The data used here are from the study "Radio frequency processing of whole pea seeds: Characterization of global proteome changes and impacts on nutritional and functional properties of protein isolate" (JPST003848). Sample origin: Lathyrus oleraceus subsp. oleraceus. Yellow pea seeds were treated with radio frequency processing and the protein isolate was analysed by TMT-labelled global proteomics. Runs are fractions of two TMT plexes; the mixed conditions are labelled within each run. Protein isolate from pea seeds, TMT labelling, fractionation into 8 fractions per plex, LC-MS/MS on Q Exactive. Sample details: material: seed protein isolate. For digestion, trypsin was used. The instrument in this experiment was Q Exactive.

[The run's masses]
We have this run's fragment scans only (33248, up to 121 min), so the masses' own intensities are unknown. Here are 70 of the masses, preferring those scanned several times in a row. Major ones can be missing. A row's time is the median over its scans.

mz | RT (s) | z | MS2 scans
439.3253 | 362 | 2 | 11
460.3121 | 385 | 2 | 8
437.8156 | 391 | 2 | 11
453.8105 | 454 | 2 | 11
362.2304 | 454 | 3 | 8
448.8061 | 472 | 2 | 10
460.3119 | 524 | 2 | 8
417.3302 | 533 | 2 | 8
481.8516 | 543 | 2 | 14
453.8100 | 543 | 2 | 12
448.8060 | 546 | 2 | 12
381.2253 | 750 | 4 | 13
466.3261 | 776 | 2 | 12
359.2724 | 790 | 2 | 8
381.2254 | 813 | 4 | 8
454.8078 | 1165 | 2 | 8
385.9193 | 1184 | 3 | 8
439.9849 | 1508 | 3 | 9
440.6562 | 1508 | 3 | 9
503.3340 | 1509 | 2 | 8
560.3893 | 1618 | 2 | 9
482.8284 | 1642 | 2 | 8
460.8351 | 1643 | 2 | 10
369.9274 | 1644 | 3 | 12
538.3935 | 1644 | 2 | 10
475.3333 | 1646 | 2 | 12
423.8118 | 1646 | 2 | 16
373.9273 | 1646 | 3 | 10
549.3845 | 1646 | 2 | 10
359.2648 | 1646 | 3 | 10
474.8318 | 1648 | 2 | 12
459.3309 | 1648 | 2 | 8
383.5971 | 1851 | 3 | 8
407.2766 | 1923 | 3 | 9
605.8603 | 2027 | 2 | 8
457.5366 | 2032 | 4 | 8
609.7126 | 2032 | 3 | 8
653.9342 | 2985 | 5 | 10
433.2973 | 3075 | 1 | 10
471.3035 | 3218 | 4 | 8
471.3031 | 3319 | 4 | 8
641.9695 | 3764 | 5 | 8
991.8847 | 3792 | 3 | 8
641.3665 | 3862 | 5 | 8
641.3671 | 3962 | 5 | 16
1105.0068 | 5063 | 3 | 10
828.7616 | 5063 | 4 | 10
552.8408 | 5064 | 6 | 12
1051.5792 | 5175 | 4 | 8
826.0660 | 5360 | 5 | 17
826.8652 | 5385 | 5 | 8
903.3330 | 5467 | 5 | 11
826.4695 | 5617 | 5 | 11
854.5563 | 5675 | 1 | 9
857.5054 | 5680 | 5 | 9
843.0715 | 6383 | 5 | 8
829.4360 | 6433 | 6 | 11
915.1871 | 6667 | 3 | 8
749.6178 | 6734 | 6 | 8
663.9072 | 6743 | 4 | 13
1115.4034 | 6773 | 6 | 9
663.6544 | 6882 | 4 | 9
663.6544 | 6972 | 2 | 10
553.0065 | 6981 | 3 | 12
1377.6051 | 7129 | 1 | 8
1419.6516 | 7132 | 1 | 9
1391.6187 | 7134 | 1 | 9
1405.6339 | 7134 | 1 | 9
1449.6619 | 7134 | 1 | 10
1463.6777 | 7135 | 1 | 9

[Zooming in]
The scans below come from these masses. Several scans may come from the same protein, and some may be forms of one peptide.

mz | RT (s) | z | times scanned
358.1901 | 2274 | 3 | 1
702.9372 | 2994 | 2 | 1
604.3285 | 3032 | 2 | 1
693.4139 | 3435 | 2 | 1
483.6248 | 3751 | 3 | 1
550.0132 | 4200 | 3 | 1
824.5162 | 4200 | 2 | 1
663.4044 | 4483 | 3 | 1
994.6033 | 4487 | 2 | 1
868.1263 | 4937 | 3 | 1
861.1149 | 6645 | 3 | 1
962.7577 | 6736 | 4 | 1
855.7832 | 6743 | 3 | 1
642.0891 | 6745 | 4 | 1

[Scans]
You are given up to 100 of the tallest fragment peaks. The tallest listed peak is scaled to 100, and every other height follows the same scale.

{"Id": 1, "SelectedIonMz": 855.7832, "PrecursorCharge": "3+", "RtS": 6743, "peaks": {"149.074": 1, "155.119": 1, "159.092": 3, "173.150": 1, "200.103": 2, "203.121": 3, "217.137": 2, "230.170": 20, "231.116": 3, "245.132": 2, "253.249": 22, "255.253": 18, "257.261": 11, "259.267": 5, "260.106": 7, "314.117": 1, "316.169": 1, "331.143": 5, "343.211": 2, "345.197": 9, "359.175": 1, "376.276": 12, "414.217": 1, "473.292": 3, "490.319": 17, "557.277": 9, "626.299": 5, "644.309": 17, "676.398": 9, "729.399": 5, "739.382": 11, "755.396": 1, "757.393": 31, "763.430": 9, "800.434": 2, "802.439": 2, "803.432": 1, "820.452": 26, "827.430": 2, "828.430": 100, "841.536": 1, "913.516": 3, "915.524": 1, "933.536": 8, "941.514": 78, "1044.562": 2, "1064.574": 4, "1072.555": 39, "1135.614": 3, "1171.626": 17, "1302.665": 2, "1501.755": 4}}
Best hit: (+229.16)-DPDSIALMVMQAMLGSWNK(+229.16)
Certainty: 99%
Could also be: none
What each peak is:
376.276: y1
490.319: y2
676.398: y3
763.430: y4
820.452: y5
933.536: y6
1064.574: y7
1135.614: y8
345.197: b1
557.277: b3
644.309: b4
757.393: b5
828.430: b6
941.514: b7
1072.555: b8
1171.626: b9
1302.665: b10
1501.755: b12
473.292: y2-NH3
802.439: y5-H2O
803.432: y5-NH3
915.524: y6-H2O
626.299: b4-H2O
739.382: b5-H2O
729.399: a5
800.434: a6
913.516: a7
1044.562: a8
200.103: internal-QA
203.121: internal-MV-CO
217.137: internal-LM-CO
231.116: internal-MV
245.132: internal-LM
260.106: internal-MQ
316.169: internal-ALM
331.143: internal-MQA
359.175: internal-VMQ
159.092: immonium W
230.170: whole tag

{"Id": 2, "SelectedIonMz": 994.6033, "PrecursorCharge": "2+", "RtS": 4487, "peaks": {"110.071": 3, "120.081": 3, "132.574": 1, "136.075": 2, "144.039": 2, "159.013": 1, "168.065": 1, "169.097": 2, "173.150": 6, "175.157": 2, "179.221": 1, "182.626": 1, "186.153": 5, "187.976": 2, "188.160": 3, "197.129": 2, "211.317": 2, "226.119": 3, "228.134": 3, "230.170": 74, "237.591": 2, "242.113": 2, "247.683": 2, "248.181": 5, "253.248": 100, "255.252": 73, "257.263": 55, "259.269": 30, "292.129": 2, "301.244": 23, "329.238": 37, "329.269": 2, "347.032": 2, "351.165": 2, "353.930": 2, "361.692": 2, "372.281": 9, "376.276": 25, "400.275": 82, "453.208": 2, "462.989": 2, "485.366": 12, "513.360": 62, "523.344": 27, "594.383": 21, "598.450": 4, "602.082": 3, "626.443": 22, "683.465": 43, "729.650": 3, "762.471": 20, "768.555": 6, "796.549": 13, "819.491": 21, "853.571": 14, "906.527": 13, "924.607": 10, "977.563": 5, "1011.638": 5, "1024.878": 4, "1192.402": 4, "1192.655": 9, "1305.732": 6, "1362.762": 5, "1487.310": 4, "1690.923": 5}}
Best hit: (+229.16)-VALLGLGASASGPAAFK(+229.16)
Certainty: 99%
Could also be: none
What each peak is:
376.276: y1
523.344: y2
594.383: y3
762.471: y5
819.491: y6
906.527: y7
977.563: y8
1192.655: y11
1305.732: y12
1362.762: y13
329.238: b1
400.275: b2
513.360: b3
626.443: b4
683.465: b5
796.549: b6
853.571: b7
924.607: b8
1011.638: b9
301.244: a1
372.281: a2
485.366: a3
598.450: a4
768.555: a6
169.097: internal-PA
226.119: internal-GPA
228.134: internal-GLG
242.113: internal-SGP
120.081: immonium F
230.170: whole tag

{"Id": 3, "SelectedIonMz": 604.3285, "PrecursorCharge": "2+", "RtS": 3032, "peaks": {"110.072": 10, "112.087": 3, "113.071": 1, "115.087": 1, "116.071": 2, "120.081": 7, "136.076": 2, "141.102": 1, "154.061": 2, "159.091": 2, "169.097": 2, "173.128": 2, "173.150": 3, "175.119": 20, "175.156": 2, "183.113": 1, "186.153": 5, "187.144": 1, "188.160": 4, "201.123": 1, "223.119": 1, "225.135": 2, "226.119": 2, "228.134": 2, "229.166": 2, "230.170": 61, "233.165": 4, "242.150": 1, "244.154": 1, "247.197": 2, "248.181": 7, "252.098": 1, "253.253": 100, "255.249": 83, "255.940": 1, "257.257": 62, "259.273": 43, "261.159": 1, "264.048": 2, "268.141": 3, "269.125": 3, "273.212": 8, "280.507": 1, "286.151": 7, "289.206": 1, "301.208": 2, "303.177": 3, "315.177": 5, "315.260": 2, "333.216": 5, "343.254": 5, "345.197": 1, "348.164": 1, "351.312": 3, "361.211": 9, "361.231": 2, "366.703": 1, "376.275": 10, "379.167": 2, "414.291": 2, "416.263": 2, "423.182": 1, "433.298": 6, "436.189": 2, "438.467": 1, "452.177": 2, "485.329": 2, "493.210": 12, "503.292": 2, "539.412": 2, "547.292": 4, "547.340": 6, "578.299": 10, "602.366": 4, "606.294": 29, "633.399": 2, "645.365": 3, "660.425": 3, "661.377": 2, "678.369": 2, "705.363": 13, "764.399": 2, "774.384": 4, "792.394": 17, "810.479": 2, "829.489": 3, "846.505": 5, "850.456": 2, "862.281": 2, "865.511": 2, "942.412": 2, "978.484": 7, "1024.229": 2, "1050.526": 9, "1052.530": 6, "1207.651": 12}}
Best hit: [+229.1629]-C[+45.9877]GGLVSIQR
Certainty: 90%
Could also be: none
What each peak is:
175.119: y1
303.177: y2
416.263: y3
503.292: y4
602.366: y5
829.489: y8
379.167: b1
436.189: b2
493.210: b3
606.294: b4
705.363: b5
792.394: b6
286.151: y2-NH3
774.384: b6-H2O
578.299: a4
764.399: a6
1207.651: prec
112.087: immonium R-NH3
230.170: whole tag

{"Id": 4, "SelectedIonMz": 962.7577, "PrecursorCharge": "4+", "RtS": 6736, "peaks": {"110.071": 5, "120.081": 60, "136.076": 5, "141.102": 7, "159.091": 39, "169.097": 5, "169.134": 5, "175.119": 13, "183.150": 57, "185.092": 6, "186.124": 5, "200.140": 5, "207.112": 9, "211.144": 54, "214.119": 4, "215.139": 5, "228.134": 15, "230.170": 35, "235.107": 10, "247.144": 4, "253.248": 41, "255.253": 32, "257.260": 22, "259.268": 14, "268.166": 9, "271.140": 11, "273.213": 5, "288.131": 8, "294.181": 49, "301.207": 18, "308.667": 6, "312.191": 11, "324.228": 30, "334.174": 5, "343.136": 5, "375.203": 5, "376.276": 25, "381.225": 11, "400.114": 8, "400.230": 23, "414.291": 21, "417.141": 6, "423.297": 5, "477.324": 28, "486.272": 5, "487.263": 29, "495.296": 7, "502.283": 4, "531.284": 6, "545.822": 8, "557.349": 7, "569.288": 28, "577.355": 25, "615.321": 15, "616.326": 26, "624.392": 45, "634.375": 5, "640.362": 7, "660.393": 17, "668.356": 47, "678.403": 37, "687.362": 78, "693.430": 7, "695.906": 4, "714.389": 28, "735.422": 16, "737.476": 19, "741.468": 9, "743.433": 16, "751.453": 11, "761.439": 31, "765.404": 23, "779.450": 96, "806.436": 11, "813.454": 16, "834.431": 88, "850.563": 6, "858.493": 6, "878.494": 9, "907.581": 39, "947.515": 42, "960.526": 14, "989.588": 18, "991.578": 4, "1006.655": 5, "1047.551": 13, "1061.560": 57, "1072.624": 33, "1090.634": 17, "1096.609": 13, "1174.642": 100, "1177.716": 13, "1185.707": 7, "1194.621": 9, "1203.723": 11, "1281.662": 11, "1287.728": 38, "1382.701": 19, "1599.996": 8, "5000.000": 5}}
Best hit: (+229.16)-ALYTTPLTLWDDATGNVASFVTSFSFVVQSPAGR
Certainty: 90%
Could also be: none
What each peak is:
175.119: y1
400.230: y4
487.263: y5
615.321: y6
714.389: y7
813.454: y8
960.526: y9
1047.551: y10
1194.621: y11
1281.662: y12
1382.701: y13
301.207: b1
414.291: b2
577.355: b3
678.403: b4
779.450: b5
989.588: b7
1090.634: b8
1203.723: b9
660.393: b4-H2O
761.439: b5-H2O
858.493: b6-H2O
1072.624: b8-H2O
1185.707: b9-H2O
273.213: a1
751.453: a5
271.140: internal-GNV
294.181: internal-TPL-H2O
312.191: internal-TPL
334.174: internal-SFV
417.141: internal-WDD
120.081: immonium F
136.076: immonium Y
159.091: immonium W
230.170: whole tag
Looks chimeric with: (+229.16)-DSHVPILAPLPIGFAVFLVHLATIPITGTGINPAR, 4+, precursor 962.57. Ions: b3 569.288, b4 668.356, b5 765.404, b6 878.494, b7 991.578, y11 1096.609

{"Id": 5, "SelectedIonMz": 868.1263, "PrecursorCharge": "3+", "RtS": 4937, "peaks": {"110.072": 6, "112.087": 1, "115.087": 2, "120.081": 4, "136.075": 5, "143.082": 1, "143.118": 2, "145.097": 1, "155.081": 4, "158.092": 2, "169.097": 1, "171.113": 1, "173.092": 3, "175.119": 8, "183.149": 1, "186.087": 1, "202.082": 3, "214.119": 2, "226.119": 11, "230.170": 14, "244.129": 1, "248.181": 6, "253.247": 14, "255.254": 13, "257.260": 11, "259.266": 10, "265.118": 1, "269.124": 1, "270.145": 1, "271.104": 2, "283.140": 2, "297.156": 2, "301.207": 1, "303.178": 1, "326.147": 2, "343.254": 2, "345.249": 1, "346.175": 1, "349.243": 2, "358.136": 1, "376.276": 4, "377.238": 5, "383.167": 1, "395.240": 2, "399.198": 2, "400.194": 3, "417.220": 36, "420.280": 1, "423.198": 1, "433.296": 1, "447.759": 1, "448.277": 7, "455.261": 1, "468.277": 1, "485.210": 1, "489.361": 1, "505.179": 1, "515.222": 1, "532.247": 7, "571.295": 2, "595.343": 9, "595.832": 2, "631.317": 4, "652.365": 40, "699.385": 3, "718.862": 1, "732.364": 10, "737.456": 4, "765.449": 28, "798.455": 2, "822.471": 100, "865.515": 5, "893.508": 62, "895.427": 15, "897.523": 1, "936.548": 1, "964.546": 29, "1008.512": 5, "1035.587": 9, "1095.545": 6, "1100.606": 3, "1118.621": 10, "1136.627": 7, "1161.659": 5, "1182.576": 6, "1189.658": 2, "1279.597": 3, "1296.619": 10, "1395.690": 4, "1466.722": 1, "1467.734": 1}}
Best hit: (+229.16)-FAFGLGAAATAVNSSLYTVDGGQR
Certainty: 99%
Could also be: none
What each peak is:
175.119: y1
303.178: y2
417.220: y4
532.247: y5
631.317: y6
732.364: y7
895.427: y8
1008.512: y9
1095.545: y10
1182.576: y11
1296.619: y12
1395.690: y13
1466.722: y14
377.238: b1
448.277: b2
595.343: b3
652.365: b4
765.449: b5
822.471: b6
893.508: b7
964.546: b8
1035.587: b9
1136.627: b10
158.092: y1-NH3
400.194: y4-NH3
515.222: y5-NH3
1279.597: y12-NH3
1118.621: b10-H2O
1189.658: b11-H2O
349.243: a1
420.280: a2
737.456: a5
865.515: a7
936.548: a8
115.087: internal-AA-CO
143.082: internal-AA
143.118: internal-GL-CO
145.097: internal-AT-CO
155.081: internal-AT-H2O
171.113: internal-GL
173.092: internal-AT
186.087: internal-GQ
202.082: internal-NS
214.119: internal-VN
226.119: internal-AAT-H2O
244.129: internal-AAT
265.118: internal-YT
358.136: internal-DGGQ
112.087: immonium R-NH3
120.081: immonium F
136.075: immonium Y
230.170: whole tag
1467.734: y14 isotope

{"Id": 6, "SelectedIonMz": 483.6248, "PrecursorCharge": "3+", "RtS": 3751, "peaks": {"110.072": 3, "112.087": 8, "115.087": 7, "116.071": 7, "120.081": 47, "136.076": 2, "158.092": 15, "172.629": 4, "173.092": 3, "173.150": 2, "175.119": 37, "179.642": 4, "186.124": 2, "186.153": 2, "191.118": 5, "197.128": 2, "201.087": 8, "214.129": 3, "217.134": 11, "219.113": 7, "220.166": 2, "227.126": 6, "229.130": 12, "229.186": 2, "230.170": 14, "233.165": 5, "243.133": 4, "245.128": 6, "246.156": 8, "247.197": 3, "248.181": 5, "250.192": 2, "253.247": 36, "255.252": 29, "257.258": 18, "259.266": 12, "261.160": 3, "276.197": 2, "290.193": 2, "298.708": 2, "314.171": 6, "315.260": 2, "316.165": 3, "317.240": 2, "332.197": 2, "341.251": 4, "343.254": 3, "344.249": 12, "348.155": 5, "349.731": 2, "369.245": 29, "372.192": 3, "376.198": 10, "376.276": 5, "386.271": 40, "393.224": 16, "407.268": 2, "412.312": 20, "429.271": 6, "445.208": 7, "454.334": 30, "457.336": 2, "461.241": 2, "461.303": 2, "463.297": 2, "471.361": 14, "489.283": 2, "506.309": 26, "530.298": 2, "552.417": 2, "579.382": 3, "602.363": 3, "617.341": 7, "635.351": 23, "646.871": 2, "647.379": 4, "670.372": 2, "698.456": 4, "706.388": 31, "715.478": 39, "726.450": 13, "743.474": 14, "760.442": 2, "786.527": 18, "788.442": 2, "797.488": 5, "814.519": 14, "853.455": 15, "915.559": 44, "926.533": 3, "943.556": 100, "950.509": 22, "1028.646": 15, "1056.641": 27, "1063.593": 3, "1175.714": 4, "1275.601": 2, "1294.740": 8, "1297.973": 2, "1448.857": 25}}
Best hit: (+229.16)-RIPFAELFAR
Certainty: 99%
Could also be: none
What each peak is:
175.119: y1
246.156: y2
393.224: y3
506.309: y4
635.351: y5
706.388: y6
853.455: y7
950.509: y8
1063.593: y9
386.271: b1
298.708: b3++
743.474: b4
814.519: b5
943.556: b6
1056.641: b7
602.363: b8++
158.092: y1-NH3
229.130: y2-NH3
376.198: y3-NH3
489.283: y4-NH3
617.341: y5-H2O
579.382: b3-NH3
290.193: b3-NH3++
726.450: b4-NH3
797.488: b5-NH3
926.533: b6-NH3
471.361: a2
715.478: a4
915.559: a6
1028.646: a7
1448.857: prec
173.092: internal-AE-CO
191.118: internal-FA-CO
201.087: internal-AE
217.134: internal-PF-CO
219.113: internal-FA
233.165: internal-LF-CO
243.133: internal-EL
245.128: internal-PF
261.160: internal-LF
314.171: internal-AEL
316.165: internal-PFA
332.197: internal-LFA
348.155: internal-FAE
445.208: internal-PFAE
461.241: internal-FAEL
112.087: immonium R-NH3
120.081: immonium F
230.170: whole tag

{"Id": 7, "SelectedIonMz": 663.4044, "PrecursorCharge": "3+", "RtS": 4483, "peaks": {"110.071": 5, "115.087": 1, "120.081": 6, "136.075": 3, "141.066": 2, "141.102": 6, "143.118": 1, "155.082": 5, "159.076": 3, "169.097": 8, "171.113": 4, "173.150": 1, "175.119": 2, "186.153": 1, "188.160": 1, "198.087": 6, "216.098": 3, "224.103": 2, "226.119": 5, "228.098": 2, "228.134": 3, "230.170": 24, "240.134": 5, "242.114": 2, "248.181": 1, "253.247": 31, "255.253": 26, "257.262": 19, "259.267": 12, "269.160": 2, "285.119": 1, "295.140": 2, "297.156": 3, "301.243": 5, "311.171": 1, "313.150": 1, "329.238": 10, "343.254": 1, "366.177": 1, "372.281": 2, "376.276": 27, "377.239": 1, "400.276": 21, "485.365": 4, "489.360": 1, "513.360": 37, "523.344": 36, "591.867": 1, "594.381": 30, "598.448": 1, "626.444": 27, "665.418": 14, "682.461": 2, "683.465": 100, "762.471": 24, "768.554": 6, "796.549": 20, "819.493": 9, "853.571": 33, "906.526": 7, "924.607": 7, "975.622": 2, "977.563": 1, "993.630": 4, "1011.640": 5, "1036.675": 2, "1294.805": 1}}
Same neutral mass as scan 2, in a different charge state and at about the same time. Recurring here: scan 2's b9, y1, y2, y3, y5, y6, y7 and y8.
Best hit: (+229.16)-VALLGLGASASGPAAFK(+229.16)
Certainty: 99%
Could also be: none
What each peak is:
376.276: y1
523.344: y2
594.381: y3
665.418: y4
762.471: y5
819.493: y6
906.526: y7
977.563: y8
329.238: b1
400.276: b2
513.360: b3
626.444: b4
683.465: b5
796.549: b6
853.571: b7
924.607: b8
1011.640: b9
993.630: b9-H2O
301.243: a1
372.281: a2
485.365: a3
598.448: a4
768.554: a6
141.066: internal-AS-H2O
141.102: internal-PA-CO
143.118: internal-LG-CO
155.082: internal-GP
159.076: internal-AS
169.097: internal-PA
171.113: internal-LG
198.087: internal-GAS-H2O
216.098: internal-GAS
224.103: internal-SGP-H2O
226.119: internal-GPA
228.134: internal-GLG
240.134: internal-PAA
242.114: internal-SGP
297.156: internal-GPAA
313.150: internal-ASGP
120.081: immonium F
230.170: whole tag

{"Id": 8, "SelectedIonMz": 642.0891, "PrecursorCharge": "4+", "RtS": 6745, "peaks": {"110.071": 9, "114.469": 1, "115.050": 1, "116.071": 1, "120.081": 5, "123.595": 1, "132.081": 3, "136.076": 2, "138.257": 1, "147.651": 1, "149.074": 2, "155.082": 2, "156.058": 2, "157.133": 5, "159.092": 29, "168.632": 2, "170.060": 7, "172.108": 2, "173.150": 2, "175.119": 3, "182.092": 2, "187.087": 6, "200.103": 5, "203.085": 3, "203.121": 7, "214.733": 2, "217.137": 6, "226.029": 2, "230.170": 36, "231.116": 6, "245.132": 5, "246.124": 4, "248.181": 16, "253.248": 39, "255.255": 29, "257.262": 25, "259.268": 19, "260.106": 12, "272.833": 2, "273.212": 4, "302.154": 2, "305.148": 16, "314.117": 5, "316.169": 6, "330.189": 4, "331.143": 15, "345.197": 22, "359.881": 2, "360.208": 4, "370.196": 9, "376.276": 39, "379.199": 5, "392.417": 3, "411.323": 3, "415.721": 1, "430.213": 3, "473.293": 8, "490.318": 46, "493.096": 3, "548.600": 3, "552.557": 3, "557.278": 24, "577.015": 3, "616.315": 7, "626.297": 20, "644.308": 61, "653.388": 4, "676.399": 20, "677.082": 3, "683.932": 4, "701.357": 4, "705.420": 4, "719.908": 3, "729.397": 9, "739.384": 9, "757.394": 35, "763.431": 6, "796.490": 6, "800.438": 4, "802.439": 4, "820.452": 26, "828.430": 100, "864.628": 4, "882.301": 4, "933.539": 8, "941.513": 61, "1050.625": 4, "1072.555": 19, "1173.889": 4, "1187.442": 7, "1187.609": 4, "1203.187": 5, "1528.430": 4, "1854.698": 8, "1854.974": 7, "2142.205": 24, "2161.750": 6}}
The same neutral mass as scan 1, at another charge and at about the same time. Recurring here: that scan's b7, b8, y1, y2, y3, y4, y5 and y6.
Best hit: (+229.16)-DPDSIALMVMQAMLGSWNK(+229.16)
Certainty: 99%
Could also be: none
What each peak is:
376.276: y1
490.318: y2
676.399: y3
763.431: y4
820.452: y5
933.539: y6
345.197: b1
557.278: b3
644.308: b4
757.394: b5
828.430: b6
941.513: b7
1072.555: b8
473.293: y2-NH3
330.189: y3-NH3++
802.439: y5-H2O
626.297: b4-H2O
739.384: b5-H2O
616.315: a4
729.397: a5
800.438: a6
172.108: internal-QA-CO
200.103: internal-QA
203.085: internal-AM
203.121: internal-MV-CO
217.137: internal-LM-CO
231.116: internal-MV
245.132: internal-LM
260.106: internal-MQ
302.154: internal-MLG
316.169: internal-ALM
331.143: internal-MQA
430.213: internal-VMQA
159.092: immonium W
230.170: whole tag

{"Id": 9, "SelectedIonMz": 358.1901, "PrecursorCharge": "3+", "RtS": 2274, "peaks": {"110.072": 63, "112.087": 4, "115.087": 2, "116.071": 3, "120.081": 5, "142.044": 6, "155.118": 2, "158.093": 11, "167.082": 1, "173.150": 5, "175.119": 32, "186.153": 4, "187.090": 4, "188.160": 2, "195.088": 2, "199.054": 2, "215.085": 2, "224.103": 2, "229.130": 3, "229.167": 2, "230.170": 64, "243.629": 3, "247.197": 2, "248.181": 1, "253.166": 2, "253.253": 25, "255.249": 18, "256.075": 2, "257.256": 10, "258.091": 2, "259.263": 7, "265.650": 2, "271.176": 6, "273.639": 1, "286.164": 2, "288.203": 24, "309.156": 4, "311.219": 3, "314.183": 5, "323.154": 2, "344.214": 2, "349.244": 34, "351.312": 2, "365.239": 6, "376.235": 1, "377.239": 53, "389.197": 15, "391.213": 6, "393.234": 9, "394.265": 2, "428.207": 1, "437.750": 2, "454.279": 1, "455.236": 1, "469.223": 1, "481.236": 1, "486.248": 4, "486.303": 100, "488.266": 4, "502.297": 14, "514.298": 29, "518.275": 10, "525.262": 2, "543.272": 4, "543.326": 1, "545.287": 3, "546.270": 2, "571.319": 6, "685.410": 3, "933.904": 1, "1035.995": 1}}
Best hit: unassigned

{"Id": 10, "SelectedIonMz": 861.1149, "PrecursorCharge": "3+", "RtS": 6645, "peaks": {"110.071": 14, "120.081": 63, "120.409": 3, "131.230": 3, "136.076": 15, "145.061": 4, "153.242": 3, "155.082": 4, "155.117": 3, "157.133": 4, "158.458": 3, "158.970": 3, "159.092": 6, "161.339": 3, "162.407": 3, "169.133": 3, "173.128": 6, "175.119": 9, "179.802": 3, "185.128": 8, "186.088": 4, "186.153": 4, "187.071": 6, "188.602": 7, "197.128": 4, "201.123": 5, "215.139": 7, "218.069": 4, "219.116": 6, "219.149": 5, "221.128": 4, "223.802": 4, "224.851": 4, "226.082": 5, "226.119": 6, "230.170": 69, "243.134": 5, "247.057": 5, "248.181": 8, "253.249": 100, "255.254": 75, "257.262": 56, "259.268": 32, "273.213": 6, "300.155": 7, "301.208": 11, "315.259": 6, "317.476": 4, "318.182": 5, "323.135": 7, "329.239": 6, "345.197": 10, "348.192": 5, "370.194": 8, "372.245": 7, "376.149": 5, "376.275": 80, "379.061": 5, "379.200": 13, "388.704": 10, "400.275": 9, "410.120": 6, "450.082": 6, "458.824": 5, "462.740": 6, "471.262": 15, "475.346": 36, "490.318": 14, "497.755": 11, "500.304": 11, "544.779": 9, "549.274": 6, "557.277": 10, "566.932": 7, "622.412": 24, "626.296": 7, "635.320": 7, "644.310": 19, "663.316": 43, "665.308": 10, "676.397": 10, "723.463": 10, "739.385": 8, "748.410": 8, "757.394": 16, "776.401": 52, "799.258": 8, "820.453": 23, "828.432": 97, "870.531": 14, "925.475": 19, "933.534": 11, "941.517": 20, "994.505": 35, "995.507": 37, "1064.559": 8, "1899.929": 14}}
Against scan 1, this peptide measures about 16.00 Da heavier. Shared peaks include that scan's b5, b6, b7, y1, y2, y3, y5 and y6.
Best hit: (+229.16)-DPDSIALM(+15.99)VMQAMLGSWNK(+229.16)
Certainty: 90%
Could also be: (+229.16)-DPDSIALMVM(+15.99)QAMLGSWNK(+229.16) 5%
What each peak is for the first candidate:
376.275: y1
490.318: y2
676.397: y3
820.453: y5
933.534: y6
345.197: b1
557.277: b3
644.310: b4
757.394: b5
828.432: b6
941.517: b7
626.296: b4-H2O
739.385: b5-H2O
159.092: immonium W
230.170: whole tag

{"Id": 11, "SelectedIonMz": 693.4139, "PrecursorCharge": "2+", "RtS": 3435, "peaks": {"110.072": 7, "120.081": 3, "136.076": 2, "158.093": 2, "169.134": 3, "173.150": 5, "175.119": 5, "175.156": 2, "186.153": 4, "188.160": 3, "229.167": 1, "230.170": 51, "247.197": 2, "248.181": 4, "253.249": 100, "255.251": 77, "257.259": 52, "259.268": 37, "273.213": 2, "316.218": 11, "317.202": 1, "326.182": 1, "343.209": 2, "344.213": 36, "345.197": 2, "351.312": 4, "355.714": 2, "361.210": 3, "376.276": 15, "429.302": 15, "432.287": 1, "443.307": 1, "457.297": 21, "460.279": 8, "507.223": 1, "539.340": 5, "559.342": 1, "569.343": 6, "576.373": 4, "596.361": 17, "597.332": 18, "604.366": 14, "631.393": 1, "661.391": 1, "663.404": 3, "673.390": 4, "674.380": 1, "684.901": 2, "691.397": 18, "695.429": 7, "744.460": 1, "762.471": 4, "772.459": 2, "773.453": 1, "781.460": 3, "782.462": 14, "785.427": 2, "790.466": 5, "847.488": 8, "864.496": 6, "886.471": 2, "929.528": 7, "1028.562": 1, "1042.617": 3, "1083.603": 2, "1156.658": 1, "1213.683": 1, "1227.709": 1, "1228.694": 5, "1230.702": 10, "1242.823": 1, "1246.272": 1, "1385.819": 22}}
Best hit: (+229.16)-NLFSVGYK(+229.16)
Certainty: 99%
Could also be: none
What each peak is:
376.276: y1
539.340: y2
596.361: y3
695.429: y4
782.462: y5
929.528: y6
1042.617: y7
344.213: b1
457.297: b2
604.366: b3
691.397: b4
790.466: b5
847.488: b6
673.390: b4-H2O
772.459: b5-H2O
316.218: a1
429.302: a2
576.373: a3
663.404: a4
762.471: a5
684.901: prec-NH3++
1385.819: prec
120.081: immonium F
136.076: immonium Y
230.170: whole tag

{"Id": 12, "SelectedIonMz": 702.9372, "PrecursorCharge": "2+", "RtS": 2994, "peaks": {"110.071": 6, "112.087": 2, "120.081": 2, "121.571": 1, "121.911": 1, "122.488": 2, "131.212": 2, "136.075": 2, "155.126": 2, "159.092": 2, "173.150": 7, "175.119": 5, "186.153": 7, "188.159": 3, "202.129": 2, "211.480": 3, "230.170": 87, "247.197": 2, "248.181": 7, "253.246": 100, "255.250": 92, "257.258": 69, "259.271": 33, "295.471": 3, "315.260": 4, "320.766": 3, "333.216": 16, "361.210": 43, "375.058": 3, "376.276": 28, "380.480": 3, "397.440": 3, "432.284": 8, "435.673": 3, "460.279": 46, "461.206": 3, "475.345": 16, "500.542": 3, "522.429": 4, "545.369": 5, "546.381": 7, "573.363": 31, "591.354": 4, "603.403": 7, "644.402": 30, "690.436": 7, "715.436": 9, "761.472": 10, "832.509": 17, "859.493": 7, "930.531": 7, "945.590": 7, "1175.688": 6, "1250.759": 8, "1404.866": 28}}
Best hit: (+229.16)-MVIAASGAVK(+229.16)
Certainty: 99%
Could also be: none
What each peak is:
376.276: y1
475.345: y2
546.381: y3
603.403: y4
690.436: y5
761.472: y6
832.509: y7
945.590: y8
361.210: b1
460.279: b2
573.363: b3
644.402: b4
715.436: b5
859.493: b7
930.531: b8
333.216: a1
432.284: a2
545.369: a3
1404.866: prec
230.170: whole tag

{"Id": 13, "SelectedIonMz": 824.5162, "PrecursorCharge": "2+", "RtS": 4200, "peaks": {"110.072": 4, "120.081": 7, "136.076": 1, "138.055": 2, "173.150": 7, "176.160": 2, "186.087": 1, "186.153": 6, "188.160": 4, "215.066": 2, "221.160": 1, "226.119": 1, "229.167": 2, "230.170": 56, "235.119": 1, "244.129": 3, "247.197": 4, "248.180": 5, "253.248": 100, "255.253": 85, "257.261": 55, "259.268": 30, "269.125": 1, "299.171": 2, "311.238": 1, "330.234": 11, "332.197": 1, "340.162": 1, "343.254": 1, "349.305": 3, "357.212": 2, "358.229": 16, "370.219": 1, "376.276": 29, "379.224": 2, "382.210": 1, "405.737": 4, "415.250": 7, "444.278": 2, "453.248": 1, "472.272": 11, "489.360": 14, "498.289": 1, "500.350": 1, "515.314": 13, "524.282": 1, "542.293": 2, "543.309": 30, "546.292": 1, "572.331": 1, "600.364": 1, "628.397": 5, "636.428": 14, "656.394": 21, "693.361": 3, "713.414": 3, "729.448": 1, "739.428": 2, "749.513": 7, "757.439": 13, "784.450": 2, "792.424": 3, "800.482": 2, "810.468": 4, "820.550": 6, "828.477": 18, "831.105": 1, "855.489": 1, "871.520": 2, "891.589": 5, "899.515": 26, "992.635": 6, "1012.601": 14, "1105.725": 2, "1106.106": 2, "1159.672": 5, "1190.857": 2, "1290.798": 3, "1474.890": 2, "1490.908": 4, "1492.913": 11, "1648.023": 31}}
Best hit: (+229.16)-QGGAITAALFLK(+229.16)
Certainty: 99%
Could also be: none
What each peak is:
376.276: y1
489.360: y2
636.428: y3
749.513: y4
820.550: y5
891.589: y6
992.635: y7
1105.725: y8
1290.798: y11
358.229: b1
415.250: b2
472.272: b3
543.309: b4
656.394: b5
757.439: b6
828.477: b7
899.515: b8
1012.601: b9
1159.672: b10
739.428: b6-H2O
810.468: b7-H2O
330.234: a1
444.278: a3
515.314: a4
628.397: a5
729.448: a6
800.482: a7
871.520: a8
1648.023: prec
186.087: internal-GGA
226.119: internal-TAA-H2O
244.129: internal-TAA
299.171: internal-GGAI
332.197: internal-ALF
357.212: internal-AITA
120.081: immonium F
230.170: whole tag

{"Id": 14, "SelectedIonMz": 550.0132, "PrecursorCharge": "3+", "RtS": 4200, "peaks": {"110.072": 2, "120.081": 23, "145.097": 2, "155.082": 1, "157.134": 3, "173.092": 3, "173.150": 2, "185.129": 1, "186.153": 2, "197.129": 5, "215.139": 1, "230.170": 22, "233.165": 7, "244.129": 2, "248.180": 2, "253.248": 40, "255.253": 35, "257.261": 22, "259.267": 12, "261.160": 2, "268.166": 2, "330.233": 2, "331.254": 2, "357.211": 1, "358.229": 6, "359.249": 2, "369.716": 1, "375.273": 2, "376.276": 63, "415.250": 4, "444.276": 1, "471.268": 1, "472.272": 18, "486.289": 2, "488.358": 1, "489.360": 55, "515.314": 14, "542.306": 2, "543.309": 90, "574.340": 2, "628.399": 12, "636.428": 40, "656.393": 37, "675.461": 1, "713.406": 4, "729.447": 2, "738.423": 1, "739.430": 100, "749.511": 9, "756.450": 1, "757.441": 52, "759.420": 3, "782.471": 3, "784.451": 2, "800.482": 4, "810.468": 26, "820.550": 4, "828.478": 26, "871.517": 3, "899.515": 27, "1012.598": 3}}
Same neutral mass as scan 13, in a different charge state and at about the same time. The peaks in common include that scan's b7, b8, b9, y1, y2, y3, y4 and y5.
Best hit: (+229.16)-QGGAITAALFLK(+229.16)
Certainty: 99%
Could also be: none
What each peak is:
376.276: y1
489.360: y2
636.428: y3
749.511: y4
820.550: y5
358.229: b1
415.250: b2
472.272: b3
543.309: b4
656.393: b5
757.441: b6
828.478: b7
899.515: b8
1012.598: b9
359.249: y1-NH3
739.430: b6-H2O
810.468: b7-H2O
330.233: a1
444.276: a3
515.314: a4
628.399: a5
729.447: a6
800.482: a7
871.517: a8
145.097: internal-TA-CO
155.082: internal-TA-H2O
157.134: internal-AI-CO
173.092: internal-TA
185.129: internal-AI
197.129: internal-IT-H2O
215.139: internal-IT
233.165: internal-LF-CO
244.129: internal-TAA
261.160: internal-LF
357.211: internal-AITA
120.081: immonium F
230.170: whole tag

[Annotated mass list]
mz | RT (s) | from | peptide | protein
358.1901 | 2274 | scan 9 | unknown | -
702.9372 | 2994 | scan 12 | (+229.16)-MVIAASGAVK(+229.16) | mitochondrial processing peptidase (A0A9D4Y4M4)
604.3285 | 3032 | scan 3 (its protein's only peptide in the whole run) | [+229.1629]-C[+45.9877]GGLVSIQR | C2HC zinc finger plants domain-containing protein (A0A9D4W2E6) (rests on one peptide)
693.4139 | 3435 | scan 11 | (+229.16)-NLFSVGYK(+229.16) | a variant or close relative of 14-3-3-like protein (P46266)
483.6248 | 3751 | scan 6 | (+229.16)-RIPFAELFAR | mitochondrial processing peptidase (A0A9D4Y4M4)
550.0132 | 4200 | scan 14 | (+229.16)-QGGAITAALFLK(+229.16) | Leucine aminopeptidase 1 (A0A9D4YLM9)
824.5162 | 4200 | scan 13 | (+229.16)-QGGAITAALFLK(+229.16) | Leucine aminopeptidase 1 (A0A9D4YLM9)
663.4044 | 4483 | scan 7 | (+229.16)-VALLGLGASASGPAAFK(+229.16) | Leucine aminopeptidase 1 (A0A9D4YLM9)
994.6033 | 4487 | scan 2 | (+229.16)-VALLGLGASASGPAAFK(+229.16) | Leucine aminopeptidase 1 (A0A9D4YLM9)
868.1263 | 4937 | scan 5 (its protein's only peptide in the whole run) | (+229.16)-FAFGLGAAATAVNSSLYTVDGGQR | Prohibitin (A0A9D4X0K8) (rests on one peptide)
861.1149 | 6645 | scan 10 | (+229.16)-DPDSIALM(+15.99)VMQAMLGSWNK(+229.16) (site uncertain) | mitochondrial processing peptidase (A0A9D4Y4M4)
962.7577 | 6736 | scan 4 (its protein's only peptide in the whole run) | (+229.16)-ALYTTPLTLWDDATGNVASFVTSFSFVVQSPAGR | Legume lectin domain-containing protein (A0A9D4WCH9) (rests on one peptide)
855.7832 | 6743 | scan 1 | (+229.16)-DPDSIALMVMQAMLGSWNK(+229.16) | mitochondrial processing peptidase (A0A9D4Y4M4)
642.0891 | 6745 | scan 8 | (+229.16)-DPDSIALMVMQAMLGSWNK(+229.16) | mitochondrial processing peptidase (A0A9D4Y4M4)

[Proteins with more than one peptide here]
- Scans 1, 6, 8, 10 and 12: 3 peptides of mitochondrial processing peptidase (KIW84_034697, A0A9D4Y4M4). These scans cover residues 280-289, 350-368 and 475-484 of its 532 residues.
- Scans 2, 7, 13 and 14: 2 peptides of Leucine aminopeptidase 1 (KIW84_010593, A0A9D4YLM9). These scans cover residues 150-166 and 517-528 of its 571 residues.